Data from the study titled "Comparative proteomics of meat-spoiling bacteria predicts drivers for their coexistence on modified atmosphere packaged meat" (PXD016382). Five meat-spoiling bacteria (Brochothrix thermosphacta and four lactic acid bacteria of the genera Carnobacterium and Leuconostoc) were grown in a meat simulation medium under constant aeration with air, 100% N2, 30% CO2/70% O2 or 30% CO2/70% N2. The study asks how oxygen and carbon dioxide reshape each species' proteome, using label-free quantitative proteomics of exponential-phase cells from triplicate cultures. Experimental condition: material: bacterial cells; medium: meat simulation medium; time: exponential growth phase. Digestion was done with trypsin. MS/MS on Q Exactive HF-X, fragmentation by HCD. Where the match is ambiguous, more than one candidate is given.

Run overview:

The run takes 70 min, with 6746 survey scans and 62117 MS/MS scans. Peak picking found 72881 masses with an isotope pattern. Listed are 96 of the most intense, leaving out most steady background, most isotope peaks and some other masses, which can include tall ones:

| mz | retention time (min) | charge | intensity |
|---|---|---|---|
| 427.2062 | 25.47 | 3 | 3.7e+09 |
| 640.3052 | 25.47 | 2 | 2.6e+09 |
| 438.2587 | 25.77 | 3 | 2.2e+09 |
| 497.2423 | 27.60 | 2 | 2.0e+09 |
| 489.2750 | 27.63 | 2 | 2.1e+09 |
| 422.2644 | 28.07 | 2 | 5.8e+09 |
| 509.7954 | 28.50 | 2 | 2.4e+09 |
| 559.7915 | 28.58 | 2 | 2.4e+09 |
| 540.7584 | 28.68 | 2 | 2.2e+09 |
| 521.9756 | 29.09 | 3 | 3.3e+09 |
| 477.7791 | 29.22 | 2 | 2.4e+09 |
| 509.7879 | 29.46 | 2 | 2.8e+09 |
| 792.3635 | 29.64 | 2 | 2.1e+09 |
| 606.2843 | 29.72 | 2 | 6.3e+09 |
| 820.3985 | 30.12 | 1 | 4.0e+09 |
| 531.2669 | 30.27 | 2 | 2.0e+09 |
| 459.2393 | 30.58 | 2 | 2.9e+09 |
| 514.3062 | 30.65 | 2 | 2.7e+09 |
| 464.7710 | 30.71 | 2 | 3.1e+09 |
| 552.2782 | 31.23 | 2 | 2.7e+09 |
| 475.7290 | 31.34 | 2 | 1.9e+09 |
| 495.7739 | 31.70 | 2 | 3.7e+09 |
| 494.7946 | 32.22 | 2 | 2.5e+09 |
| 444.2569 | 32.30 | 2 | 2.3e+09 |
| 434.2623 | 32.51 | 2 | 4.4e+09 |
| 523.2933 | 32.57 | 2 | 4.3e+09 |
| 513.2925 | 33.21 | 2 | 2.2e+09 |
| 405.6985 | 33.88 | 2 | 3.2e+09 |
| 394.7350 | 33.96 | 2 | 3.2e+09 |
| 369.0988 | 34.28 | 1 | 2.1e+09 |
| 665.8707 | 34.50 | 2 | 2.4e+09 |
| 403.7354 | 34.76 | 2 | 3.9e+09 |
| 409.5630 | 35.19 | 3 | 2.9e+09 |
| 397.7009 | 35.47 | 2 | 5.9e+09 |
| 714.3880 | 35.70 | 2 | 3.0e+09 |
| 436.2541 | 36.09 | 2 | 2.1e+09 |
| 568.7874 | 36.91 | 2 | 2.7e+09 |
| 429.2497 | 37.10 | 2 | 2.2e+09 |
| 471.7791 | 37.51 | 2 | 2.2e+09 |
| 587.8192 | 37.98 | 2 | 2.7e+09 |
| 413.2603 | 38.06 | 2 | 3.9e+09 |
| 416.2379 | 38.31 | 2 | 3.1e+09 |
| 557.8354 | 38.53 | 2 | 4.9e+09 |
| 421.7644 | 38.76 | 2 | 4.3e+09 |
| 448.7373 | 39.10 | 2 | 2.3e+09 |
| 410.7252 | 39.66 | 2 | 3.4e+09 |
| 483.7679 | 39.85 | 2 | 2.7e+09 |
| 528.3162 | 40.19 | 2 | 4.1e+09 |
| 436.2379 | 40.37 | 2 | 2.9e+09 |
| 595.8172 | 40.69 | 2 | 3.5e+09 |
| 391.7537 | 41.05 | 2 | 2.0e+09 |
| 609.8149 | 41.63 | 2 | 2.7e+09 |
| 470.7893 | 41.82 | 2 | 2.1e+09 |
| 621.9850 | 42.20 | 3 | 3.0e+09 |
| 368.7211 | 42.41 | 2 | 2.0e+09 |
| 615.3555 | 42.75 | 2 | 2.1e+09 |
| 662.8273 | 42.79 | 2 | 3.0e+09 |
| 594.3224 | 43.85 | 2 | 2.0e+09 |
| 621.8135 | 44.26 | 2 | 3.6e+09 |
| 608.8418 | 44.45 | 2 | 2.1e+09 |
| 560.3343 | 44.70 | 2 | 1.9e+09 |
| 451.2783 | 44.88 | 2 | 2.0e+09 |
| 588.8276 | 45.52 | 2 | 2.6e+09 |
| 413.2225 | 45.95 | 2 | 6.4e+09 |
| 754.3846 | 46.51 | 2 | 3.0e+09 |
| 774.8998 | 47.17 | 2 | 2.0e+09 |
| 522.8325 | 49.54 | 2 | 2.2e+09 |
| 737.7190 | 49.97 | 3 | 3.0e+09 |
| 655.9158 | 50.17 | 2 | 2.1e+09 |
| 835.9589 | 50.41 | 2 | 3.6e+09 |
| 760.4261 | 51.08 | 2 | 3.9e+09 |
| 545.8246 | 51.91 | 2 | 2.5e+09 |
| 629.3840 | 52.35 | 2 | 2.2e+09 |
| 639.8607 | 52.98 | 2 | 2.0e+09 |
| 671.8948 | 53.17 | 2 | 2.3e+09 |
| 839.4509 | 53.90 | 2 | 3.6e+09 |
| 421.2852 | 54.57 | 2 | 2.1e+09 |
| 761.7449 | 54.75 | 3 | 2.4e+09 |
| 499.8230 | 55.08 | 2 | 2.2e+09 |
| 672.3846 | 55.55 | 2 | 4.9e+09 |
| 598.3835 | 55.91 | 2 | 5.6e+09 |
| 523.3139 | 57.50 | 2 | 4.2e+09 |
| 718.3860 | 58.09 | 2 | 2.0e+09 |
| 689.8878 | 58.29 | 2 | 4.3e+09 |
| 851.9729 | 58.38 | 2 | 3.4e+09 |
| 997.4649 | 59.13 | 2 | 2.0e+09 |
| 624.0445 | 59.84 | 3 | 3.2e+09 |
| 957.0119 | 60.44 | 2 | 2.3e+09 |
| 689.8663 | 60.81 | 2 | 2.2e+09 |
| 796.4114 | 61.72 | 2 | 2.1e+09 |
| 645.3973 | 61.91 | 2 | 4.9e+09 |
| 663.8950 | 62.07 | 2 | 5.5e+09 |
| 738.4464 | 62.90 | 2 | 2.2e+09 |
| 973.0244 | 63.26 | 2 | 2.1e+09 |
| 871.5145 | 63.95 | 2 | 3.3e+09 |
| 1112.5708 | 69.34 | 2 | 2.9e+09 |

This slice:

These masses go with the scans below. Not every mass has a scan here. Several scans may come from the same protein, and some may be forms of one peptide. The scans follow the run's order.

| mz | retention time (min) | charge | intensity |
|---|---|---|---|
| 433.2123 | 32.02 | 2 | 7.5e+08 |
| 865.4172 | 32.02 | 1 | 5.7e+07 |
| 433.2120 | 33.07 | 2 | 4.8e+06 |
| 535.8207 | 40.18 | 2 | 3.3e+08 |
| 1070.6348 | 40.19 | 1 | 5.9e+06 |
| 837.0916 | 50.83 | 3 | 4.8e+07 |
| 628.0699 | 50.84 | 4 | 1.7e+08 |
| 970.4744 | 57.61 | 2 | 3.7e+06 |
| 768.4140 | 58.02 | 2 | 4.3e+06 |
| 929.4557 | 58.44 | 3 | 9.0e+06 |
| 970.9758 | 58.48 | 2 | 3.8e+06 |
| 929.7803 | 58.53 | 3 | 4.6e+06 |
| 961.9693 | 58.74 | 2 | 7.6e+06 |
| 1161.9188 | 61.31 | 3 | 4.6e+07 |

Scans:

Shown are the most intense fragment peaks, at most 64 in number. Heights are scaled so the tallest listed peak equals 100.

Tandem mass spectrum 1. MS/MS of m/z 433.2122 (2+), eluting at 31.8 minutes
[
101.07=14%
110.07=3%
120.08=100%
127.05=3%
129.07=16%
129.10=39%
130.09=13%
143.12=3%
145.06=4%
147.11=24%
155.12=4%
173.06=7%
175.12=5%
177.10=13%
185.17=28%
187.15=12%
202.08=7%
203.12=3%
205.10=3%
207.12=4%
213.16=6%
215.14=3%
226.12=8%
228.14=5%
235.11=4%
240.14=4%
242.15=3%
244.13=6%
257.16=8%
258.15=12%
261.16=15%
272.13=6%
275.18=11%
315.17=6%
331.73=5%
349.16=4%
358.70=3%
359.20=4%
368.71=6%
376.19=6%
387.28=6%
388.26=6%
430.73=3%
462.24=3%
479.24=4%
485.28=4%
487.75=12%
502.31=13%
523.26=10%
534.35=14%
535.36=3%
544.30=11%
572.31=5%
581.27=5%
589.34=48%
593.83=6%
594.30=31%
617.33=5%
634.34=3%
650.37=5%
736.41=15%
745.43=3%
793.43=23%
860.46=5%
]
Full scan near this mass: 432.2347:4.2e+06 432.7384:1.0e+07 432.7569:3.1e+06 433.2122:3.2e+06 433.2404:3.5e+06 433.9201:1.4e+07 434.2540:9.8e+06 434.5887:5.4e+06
Interpretation: DGVAFDGGK
Probability correct: 0.99
From: Trigger factor (tig, A0A4R9CHU2)
Fragment matches: 147.11 (y1+) | 261.16 (y3+) | 376.19 (y4+) | 523.26 (y5+) | 594.30 (y6+) | 173.06 (b2+) | 272.13 (b3+) | 129.10 (y1-H2O+) | 130.09 (y1-NH3+) | 145.06 (a2+) | 244.13 (a3+) | 228.14 (int. GVA) | 120.08 (F immonium)
Likely co-fragmented peptide: AGFSNLQK [z=2] - 129.07 (b2+) | 275.18 (y2+) | 388.26 (y3+) | 502.31 (y4+) | 589.34 (y5+) | 736.41 (y6+) | 793.43 (y7+)

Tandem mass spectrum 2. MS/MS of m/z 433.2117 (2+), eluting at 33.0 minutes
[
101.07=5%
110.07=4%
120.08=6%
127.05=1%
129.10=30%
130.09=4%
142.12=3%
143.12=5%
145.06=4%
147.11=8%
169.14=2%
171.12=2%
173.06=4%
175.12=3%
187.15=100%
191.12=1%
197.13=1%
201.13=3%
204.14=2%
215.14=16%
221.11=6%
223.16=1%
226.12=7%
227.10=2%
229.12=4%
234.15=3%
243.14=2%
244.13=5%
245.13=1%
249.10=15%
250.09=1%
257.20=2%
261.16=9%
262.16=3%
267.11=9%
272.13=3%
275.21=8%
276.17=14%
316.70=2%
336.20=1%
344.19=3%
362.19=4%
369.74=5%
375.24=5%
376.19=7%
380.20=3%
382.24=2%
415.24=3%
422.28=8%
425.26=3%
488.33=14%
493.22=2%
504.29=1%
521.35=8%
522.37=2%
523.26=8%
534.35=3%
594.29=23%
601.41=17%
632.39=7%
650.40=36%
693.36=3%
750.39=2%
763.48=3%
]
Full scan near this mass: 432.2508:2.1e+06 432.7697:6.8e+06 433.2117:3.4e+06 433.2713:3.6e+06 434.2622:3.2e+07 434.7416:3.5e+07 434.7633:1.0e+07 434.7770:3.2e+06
Same precursor as scan 1. Recurring here: scan 1's b2+, b3+, y1+, y3+, y4+, y5+ and y6+.
Interpretation: DGVAFDGGK
Probability correct: 0.99
From: Trigger factor (tig, A0A4R9CHU2)
Fragment matches: 147.11 (y1+) | 204.14 (y2+) | 261.16 (y3+) | 376.19 (y4+) | 523.26 (y5+) | 594.29 (y6+) | 693.36 (y7+) | 750.39 (y8+) | 173.06 (b2+) | 272.13 (b3+) | 129.10 (y1-H2O+) | 130.09 (y1-NH3+) | 145.06 (a2+) | 244.13 (a3+) | 120.08 (F immonium)
Likely co-fragmented peptide: TIEVFKK [z=2] - 215.14 (b2+) | 275.21 (y2+) | 344.19 (b3+) | 422.28 (y3+) | 521.35 (y4+) | 650.40 (y5+) | 763.48 (y6+)

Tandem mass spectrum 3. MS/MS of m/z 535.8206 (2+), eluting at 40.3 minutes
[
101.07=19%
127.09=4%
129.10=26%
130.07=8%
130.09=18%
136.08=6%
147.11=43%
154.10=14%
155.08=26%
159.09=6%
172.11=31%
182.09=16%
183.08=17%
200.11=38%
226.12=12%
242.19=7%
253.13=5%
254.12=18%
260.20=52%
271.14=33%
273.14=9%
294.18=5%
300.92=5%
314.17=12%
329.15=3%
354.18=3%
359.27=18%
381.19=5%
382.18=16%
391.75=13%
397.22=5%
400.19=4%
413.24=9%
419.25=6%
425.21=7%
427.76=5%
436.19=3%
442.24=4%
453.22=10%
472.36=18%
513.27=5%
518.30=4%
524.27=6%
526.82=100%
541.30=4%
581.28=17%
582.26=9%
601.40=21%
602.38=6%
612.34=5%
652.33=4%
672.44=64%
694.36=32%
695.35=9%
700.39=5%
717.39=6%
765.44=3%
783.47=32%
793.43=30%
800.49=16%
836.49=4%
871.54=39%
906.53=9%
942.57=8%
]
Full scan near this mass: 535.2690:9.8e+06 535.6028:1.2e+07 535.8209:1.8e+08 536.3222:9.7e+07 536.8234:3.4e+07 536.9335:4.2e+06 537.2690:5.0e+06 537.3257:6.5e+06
Interpretation: QAAQAELVLK
Probability correct: 0.99
From: Trigger factor (tig, A0A4R9CHU2)
Fragment matches: 147.11 (y1+) | 260.20 (y2+) | 359.27 (y3+) | 472.36 (y4+) | 601.40 (y5+) | 672.44 (y6+) | 800.49 (y7+) | 871.54 (y8+) | 942.57 (y9+) | 200.11 (b2+) | 271.14 (b3+) | 129.10 (y1-H2O+) | 130.09 (y1-NH3+) | 242.19 (y2-H2O+) | 783.47 (y7-NH3+) | 391.75 (y7-H2O++) | 427.76 (y8-NH3++) | 182.09 (b2-H2O+) | 183.08 (b2-NH3+) | 253.13 (b3-H2O+) | 254.12 (b3-NH3+) | 381.19 (b4-H2O+) | 382.18 (b4-NH3+) | 453.22 (b5-NH3+) | 581.28 (b6-H2O+) | 582.26 (b6-NH3+) | 694.36 (b7-H2O+) | 695.35 (b7-NH3+) | 793.43 (b8-H2O+) | 101.07 (a1+) | 172.11 (a2+) | 526.82 (precursor-H2O++) | 314.17 (int. AEL) | 329.15 (int. QAE) | 400.19 (int. AQAE) | 413.24 (int. AELV) | 442.24 (int. QAEL)

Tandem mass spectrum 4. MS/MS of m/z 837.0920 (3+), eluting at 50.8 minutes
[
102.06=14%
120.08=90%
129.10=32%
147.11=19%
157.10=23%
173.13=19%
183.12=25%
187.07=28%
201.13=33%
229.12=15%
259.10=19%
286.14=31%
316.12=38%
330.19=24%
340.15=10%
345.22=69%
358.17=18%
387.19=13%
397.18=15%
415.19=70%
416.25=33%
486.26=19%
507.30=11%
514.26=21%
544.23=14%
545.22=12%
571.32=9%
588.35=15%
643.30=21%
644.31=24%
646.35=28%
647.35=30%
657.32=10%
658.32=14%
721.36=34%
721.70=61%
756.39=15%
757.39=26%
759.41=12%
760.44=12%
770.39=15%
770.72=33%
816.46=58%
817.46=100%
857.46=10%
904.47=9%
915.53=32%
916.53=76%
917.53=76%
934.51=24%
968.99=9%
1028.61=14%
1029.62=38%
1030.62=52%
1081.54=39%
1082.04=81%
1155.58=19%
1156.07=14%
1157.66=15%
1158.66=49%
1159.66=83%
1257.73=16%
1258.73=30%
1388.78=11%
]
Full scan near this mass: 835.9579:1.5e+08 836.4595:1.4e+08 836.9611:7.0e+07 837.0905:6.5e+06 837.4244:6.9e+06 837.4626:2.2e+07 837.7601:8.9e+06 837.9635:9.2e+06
Interpretation: VTFPEEYHSEDLKGAEAVFNVK
Probability correct: 0.90
From: Trigger factor (tig, A0A4R9CHU2)
Fragment matches: 147.11 (y1+) | 507.30 (y4+) | 934.51 (y9+) | 588.35 (y11++) | 1081.54 (y19++) | 721.36 (y19+++) | 770.39 (y20+++) | 201.13 (b2+) | 129.10 (y1-H2O+) | 1158.66 (y11-NH3+) | 183.12 (b2-H2O+) | 330.19 (b3-H2O+) | 173.13 (a2+) | 102.06 (E immonium) | 120.08 (F immonium) | 721.70 (y19+++ iso1) | 770.72 (y20+++ iso1) | 1082.04 (y19++ iso1)
Likely co-fragmented peptide: VGEEVEIVGITEAPTK [z=2] - 157.10 (b2+) | 286.14 (b3+) | 345.22 (y3+) | 415.19 (b4+) | 416.25 (y4+) | 514.26 (b5+) | 643.30 (b6+) | 646.35 (y6+) | 756.39 (b7+) | 816.46 (y8+) | 915.53 (y9+) | 1028.61 (y10+) | 1157.66 (y11+)

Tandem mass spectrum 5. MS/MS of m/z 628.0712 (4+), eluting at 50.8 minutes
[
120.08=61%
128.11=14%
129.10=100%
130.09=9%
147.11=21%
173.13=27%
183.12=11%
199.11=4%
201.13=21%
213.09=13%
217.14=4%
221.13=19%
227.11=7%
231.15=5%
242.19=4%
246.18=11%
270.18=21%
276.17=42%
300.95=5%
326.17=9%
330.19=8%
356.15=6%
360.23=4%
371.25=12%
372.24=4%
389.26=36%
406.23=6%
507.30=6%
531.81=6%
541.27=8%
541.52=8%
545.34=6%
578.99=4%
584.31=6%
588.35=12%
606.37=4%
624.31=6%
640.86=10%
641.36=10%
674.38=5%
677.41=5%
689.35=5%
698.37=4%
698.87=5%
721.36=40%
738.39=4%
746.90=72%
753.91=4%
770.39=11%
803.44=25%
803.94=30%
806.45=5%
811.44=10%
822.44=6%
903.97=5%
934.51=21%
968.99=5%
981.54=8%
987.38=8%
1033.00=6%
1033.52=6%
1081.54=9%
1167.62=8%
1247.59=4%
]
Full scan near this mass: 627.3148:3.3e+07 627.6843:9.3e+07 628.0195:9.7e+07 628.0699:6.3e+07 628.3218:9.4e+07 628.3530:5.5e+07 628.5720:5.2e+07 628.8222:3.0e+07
The same neutral mass as scan 4, at another charge and at about the same time. The peaks in common include that scan's b2+, y1+, y4+, y9+, y11++, y19++, y19+++ and y20+++.
Interpretation: VTFPEEYHSEDLKGAEAVFNVK
Probability correct: 0.99
From: Trigger factor (tig, A0A4R9CHU2)
Fragment matches: 147.11 (y1+) | 246.18 (y2+) | 360.23 (y3+) | 507.30 (y4+) | 606.37 (y5+) | 677.41 (y6+) | 806.45 (y7+) | 934.51 (y9+) | 531.81 (y10++) | 588.35 (y11++) | 753.91 (y14++) | 822.44 (y15++) | 903.97 (y16++) | 1033.00 (y18++) | 1081.54 (y19++) | 721.36 (y19+++) | 541.27 (y19++++) | 770.39 (y20+++) | 201.13 (b2+) | 129.10 (y1-H2O+) | 130.09 (y1-NH3+) | 183.12 (b2-H2O+) | 330.19 (b3-H2O+) | 173.13 (a2+) | 356.15 (int. PEE) | 120.08 (F immonium) | 541.52 (y19++++ iso1)
Likely co-fragmented peptide: FKLPDIGEGIHEGEIVK [z=3] - 276.17 (b2+) | 389.26 (b3+) | 545.34 (y5+) | 674.38 (y6+) | 811.44 (y7+) | 981.54 (y9+) | 1167.62 (y11+)

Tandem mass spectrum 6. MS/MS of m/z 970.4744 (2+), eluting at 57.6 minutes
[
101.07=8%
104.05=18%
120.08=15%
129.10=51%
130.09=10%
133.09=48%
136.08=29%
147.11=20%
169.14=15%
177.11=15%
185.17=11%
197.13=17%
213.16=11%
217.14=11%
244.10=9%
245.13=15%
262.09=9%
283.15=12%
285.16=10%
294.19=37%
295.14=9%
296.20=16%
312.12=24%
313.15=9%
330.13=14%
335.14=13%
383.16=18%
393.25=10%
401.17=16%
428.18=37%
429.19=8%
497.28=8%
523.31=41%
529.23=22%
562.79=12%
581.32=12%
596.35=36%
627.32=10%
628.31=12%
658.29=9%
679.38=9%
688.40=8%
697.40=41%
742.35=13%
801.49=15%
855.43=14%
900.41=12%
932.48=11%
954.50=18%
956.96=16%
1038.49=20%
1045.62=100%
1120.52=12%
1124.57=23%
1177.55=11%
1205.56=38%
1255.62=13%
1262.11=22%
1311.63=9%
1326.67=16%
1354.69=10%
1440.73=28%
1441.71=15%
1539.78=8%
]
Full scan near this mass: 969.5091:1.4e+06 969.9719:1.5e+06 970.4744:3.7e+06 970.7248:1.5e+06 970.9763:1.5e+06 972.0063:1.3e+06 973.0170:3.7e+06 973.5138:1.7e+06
Interpretation: EEAAVNGDTVVIDFEGFK
Probability correct: 0.90
From: Trigger factor (tig, A0A4R9CHU2)
Fragment matches: 147.11 (y1+) | 294.19 (y2+) | 627.32 (y5+) | 742.35 (y6+) | 855.43 (y7+) | 954.50 (y8+) | 1326.67 (y12+) | 1440.73 (y13+) | 1539.78 (y14+) | 330.13 (b3+) | 401.17 (b4+) | 129.10 (y1-H2O+) | 130.09 (y1-NH3+) | 312.12 (b3-H2O+) | 383.16 (b4-H2O+) | 285.16 (int. AVN) | 120.08 (F immonium)

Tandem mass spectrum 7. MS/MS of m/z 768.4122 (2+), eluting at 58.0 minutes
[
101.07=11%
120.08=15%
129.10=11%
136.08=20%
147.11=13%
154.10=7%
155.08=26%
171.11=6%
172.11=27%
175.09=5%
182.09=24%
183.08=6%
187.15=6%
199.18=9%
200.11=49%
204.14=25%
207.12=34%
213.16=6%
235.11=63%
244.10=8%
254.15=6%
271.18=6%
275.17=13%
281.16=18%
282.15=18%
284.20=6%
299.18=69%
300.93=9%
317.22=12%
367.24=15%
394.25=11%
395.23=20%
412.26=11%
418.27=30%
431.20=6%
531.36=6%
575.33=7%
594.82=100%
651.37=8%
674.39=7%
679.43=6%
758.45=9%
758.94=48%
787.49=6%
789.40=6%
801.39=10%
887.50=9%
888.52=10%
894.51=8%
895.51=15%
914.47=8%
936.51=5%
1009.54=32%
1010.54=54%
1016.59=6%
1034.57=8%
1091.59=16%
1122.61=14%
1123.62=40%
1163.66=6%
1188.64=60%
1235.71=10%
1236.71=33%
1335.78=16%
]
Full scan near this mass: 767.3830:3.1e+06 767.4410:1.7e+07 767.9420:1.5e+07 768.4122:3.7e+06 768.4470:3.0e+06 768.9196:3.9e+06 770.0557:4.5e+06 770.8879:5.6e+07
Interpretation: SFIPGFEEQLIGAK
Probability correct: 0.90
From: Trigger factor (tig, A0A4R9CHU2)
Fragment matches: 147.11 (y1+) | 275.17 (y3+) | 758.45 (y7+) | 887.50 (y8+) | 1034.57 (y9+) | 1091.59 (y10+) | 1188.64 (y11+) | 594.82 (y11++) | 651.37 (y12++) | 235.11 (b2+) | 129.10 (y1-H2O+) | 207.12 (a2+) | 284.20 (int. LIG) | 412.26 (int. QLIG) | 431.20 (int. PGFE) | 101.07 (Q immonium) | 120.08 (F immonium)

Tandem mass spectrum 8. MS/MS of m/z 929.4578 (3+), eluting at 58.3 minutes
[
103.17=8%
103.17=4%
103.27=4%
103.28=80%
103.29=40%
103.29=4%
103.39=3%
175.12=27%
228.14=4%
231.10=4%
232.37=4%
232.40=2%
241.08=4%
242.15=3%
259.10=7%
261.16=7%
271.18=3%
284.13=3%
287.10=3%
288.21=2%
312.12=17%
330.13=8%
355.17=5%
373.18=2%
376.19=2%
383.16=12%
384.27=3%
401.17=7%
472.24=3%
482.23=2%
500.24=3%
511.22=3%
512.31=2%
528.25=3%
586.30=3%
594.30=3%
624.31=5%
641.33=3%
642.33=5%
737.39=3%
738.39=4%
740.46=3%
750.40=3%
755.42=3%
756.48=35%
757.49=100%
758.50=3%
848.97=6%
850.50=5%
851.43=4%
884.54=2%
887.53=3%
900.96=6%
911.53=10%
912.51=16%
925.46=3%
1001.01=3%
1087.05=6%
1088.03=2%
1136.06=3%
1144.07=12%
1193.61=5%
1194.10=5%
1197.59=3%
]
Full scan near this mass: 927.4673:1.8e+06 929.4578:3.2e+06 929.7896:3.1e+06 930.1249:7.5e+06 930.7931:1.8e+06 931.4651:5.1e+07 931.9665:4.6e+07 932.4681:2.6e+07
Against scan 1, the neutral mass is about 1920.94 Da heavier. Shared peaks include that scan's y3+, y4+ and y6+.
Interpretation: EEAAVNGDTVVIDFEGFKDGVAFDGGK
Probability correct: 0.90
From: Trigger factor (tig, A0A4R9CHU2)
Fragment matches: 261.16 (y3+) | 376.19 (y4+) | 594.30 (y6+) | 750.40 (y8+) | 1197.59 (y12+) | 851.43 (y16++) | 900.96 (y17++) | 1001.01 (y19++) | 1087.05 (y21++) | 1144.07 (y22++) | 1193.61 (y23++) | 259.10 (b2+) | 330.13 (b3+) | 401.17 (b4+) | 500.24 (b5+) | 241.08 (b2-H2O+) | 312.12 (b3-H2O+) | 383.16 (b4-H2O+) | 482.23 (b5-H2O+) | 1088.03 (b21-H2O++) | 231.10 (a2+) | 373.18 (a4+) | 472.24 (a5+)

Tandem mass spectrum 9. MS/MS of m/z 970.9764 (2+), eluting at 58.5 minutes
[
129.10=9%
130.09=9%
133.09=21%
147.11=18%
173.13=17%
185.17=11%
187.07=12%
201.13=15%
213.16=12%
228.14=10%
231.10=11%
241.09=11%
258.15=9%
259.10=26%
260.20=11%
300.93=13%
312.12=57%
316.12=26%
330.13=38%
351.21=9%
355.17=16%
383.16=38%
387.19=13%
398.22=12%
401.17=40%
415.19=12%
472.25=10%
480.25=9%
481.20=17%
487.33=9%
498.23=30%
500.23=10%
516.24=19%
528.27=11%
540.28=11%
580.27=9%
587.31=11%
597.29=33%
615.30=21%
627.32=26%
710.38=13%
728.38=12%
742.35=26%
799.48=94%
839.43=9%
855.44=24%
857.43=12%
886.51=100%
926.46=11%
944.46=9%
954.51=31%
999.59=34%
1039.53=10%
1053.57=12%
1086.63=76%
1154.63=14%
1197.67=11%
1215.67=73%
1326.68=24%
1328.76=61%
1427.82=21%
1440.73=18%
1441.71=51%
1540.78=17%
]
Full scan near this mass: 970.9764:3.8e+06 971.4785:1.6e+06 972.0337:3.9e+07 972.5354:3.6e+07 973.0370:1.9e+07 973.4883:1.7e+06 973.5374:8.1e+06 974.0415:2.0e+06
Compared with scan 6, the neutral mass is about 1.00 Da heavier. Shared peaks include scan 6's b3+, b4+, y1+, y5+, y6+, y7+, y8+ and y12+. Moved by the same mass: that scan's y13+ to 1441.71, y14+ to 1540.78.
Interpretation: EEAAVN[Deamidated]GDTVVIDFEGFK
Probability correct: 0.99
From: Trigger factor (tig, A0A4R9CHU2)
Fragment matches: 147.11 (y1+) | 351.21 (y3+) | 480.25 (y4+) | 627.32 (y5+) | 742.35 (y6+) | 855.44 (y7+) | 954.51 (y8+) | 1053.57 (y9+) | 1154.63 (y10+) | 1326.68 (y12+) | 1441.71 (y13+) | 1540.78 (y14+) | 259.10 (b2+) | 330.13 (b3+) | 401.17 (b4+) | 129.10 (y1-H2O+) | 130.09 (y1-NH3+) | 241.09 (b2-H2O+) | 312.12 (b3-H2O+) | 383.16 (b4-H2O+) | 231.10 (a2+)

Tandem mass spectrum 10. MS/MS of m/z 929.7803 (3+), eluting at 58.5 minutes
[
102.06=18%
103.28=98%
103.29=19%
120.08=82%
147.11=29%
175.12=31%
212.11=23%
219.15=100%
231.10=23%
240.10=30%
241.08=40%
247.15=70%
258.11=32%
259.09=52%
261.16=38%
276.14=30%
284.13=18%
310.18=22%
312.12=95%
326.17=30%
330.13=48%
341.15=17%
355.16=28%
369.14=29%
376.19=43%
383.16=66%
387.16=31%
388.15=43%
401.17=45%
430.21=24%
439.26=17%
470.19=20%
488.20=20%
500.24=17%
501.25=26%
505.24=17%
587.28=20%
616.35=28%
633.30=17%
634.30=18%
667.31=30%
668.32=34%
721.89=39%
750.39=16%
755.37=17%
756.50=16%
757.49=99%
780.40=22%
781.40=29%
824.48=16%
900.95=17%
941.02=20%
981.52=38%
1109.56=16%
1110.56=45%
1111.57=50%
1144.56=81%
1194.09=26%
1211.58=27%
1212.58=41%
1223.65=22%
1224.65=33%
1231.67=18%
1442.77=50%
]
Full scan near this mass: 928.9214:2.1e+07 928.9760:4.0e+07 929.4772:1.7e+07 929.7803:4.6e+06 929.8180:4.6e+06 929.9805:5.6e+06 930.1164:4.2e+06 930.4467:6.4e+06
Against scan 8, the neutral mass is about 0.97 Da heavier. Shared peaks include that scan's b2+, b3+, b4+, b5+, y3+, y4+, y8+ and y17++. Shifted by that mass, divided by the ion's charge: that scan's y22++ to 1144.56, y23++ to 1194.09.
Interpretation: EEAAVN[Deamidated]GDTVVIDFEGFKDGVAFDGGK
Probability correct: 0.90
From: Trigger factor (tig, A0A4R9CHU2)
Fragment matches: 147.11 (y1+) | 261.16 (y3+) | 376.19 (y4+) | 750.39 (y8+) | 900.95 (y17++) | 1144.56 (y22++) | 1194.09 (y23++) | 259.09 (b2+) | 330.13 (b3+) | 401.17 (b4+) | 500.24 (b5+) | 241.08 (b2-H2O+) | 312.12 (b3-H2O+) | 383.16 (b4-H2O+) | 102.06 (a1+) | 231.10 (a2+) | 387.16 (int. VN[Deamidated]GD) | 505.24 (int. IDFE) | 120.08 (F immonium)

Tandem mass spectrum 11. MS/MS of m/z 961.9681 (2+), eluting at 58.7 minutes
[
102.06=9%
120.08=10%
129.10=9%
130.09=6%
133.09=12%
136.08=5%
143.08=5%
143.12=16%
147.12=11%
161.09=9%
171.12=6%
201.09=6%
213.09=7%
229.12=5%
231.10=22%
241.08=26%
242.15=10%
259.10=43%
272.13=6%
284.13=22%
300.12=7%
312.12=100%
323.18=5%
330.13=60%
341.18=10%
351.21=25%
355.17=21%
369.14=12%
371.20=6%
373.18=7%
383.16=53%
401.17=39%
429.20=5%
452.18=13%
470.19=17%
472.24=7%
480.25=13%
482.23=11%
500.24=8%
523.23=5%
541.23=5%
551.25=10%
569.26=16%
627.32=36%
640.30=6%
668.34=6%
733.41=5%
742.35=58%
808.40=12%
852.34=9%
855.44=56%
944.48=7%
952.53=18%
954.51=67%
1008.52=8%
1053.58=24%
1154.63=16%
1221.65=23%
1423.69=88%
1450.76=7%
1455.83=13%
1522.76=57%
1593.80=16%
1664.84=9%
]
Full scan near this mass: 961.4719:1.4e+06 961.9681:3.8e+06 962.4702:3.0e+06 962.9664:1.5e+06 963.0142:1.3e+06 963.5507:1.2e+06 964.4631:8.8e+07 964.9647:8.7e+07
Against scan 6, the neutral mass is about 17.01 Da lighter. Recurring here: that scan's b3+, b4+, y1+, y5+, y6+, y7+ and y8+. Shifted by that mass: that scan's y13+ to 1423.69, y14+ to 1522.76.
Interpretation: EEAAVN[Ammonia-loss]GDTVVIDFEGFK
Probability correct: 0.70
Other possibilities: other (0.30)
From: Trigger factor (tig, A0A4R9CHU2), if the peptide is right
Fragment matches: 147.12 (y1+) | 351.21 (y3+) | 480.25 (y4+) | 627.32 (y5+) | 742.35 (y6+) | 855.44 (y7+) | 954.51 (y8+) | 1053.58 (y9+) | 1154.63 (y10+) | 1423.69 (y13+) | 1522.76 (y14+) | 1593.80 (y15+) | 1664.84 (y16+) | 259.10 (b2+) | 330.13 (b3+) | 401.17 (b4+) | 500.24 (b5+) | 129.10 (y1-H2O+) | 130.09 (y1-NH3+) | 241.08 (b2-H2O+) | 312.12 (b3-H2O+) | 383.16 (b4-H2O+) | 482.23 (b5-H2O+) | 852.34 (b9-H2O+) | 102.06 (a1+) | 231.10 (a2+) | 373.18 (a4+) | 472.24 (a5+) | 143.08 (int. AA) | 143.12 (int. AV-CO) | 171.12 (int. AV) | 201.09 (int. EA) | 229.12 (int. ID) | 242.15 (int. AAV) | 272.13 (int. EAA) | 369.14 (int. VN[Ammonia-loss]GD) | 371.20 (int. EAAV) | 120.08 (F immonium)

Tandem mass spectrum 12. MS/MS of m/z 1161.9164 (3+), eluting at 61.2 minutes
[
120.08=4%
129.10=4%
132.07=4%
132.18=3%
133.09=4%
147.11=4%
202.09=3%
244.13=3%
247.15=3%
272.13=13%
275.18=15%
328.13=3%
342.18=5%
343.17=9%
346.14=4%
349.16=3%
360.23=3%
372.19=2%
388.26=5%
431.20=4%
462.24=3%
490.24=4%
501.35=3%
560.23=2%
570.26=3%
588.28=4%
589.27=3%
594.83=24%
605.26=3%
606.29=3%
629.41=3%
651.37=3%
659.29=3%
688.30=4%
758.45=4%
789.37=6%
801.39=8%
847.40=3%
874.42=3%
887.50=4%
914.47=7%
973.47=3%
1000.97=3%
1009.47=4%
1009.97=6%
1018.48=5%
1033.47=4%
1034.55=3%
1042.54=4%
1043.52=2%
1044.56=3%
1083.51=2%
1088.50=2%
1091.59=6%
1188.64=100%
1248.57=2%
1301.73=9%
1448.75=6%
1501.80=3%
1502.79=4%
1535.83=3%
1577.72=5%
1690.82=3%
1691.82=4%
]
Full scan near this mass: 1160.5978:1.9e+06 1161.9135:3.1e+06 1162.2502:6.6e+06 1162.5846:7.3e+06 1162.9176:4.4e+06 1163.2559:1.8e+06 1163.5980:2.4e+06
Compared with scan 7, the neutral mass is about 1947.92 Da heavier. The peaks in common include scan 7's y3+, y7+, y8+, y9+, y10+, y11+, y11++ and y12++.
Interpretation: DGVAFDGGKGENTSLELGSNSFIPGFEEQLIGAK
Probability correct: 0.99
From: Trigger factor (tig, A0A4R9CHU2)
Fragment matches: 147.11 (y1+) | 275.18 (y3+) | 388.26 (y4+) | 501.35 (y5+) | 629.41 (y6+) | 758.45 (y7+) | 887.50 (y8+) | 1034.55 (y9+) | 1091.59 (y10+) | 1188.64 (y11+) | 594.83 (y11++) | 1301.73 (y12+) | 651.37 (y12++) | 1535.83 (y14+) | 272.13 (b3+) | 343.17 (b4+) | 490.24 (b5+) | 605.26 (b6+) | 847.40 (b9+) | 1033.47 (b11+) | 1248.57 (b13+) | 1577.72 (b16+) | 789.37 (b16++) | 1690.82 (b17+) | 874.42 (b18++) | 1018.48 (b21++) | 129.10 (y1-H2O+) | 659.29 (b14-H2O++) | 1009.47 (b21-H2O++) | 1009.97 (b21-NH3++) | 1083.51 (b22-NH3++) | 244.13 (a3+) | 462.24 (a5+) | 202.09 (int. SN) | 346.14 (int. GSNS) | 349.16 (int. NSF) | 372.19 (int. GKGE) | 431.20 (int. PGFE) | 688.30 (int. PGFEEQ) | 120.08 (F immonium) | 1691.82 (b17+ iso1)

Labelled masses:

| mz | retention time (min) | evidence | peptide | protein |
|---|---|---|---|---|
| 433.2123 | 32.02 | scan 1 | DGVAFDGGK | tig |
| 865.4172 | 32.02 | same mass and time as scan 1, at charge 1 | DGVAFDGGK | tig |
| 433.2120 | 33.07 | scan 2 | DGVAFDGGK | tig |
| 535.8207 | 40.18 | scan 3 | QAAQAELVLK | tig |
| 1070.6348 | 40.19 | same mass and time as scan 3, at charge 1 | QAAQAELVLK | tig |
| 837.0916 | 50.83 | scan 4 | VTFPEEYHSEDLKGAEAVFNVK | tig |
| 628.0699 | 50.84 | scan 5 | VTFPEEYHSEDLKGAEAVFNVK | tig |
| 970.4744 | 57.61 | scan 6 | EEAAVNGDTVVIDFEGFK | tig |
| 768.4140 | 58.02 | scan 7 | SFIPGFEEQLIGAK | tig |
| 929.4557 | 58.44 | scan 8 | EEAAVNGDTVVIDFEGFKDGVAFDGGK | tig |
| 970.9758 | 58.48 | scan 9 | EEAAVN[Deamidated]GDTVVIDFEGFK | tig |
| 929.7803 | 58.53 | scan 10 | EEAAVN[Deamidated]GDTVVIDFEGFKDGVAFDGGK | tig |
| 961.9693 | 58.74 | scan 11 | EEAAVN[Ammonia-loss]GDTVVIDFEGFK (uncertain) | tig, if the peptide is right |
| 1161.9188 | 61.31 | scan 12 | DGVAFDGGKGENTSLELGSNSFIPGFEEQLIGAK | tig |

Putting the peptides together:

- Scans 1, 2, 3, 4, 5, 6, 7, 8, 9, 10 and 12: 7 peptides of Trigger factor (tig, A0A4R9CHU2). These scans cover residues 146-207 and 216-237 of its 426 residues. Scan 11 may belong here too.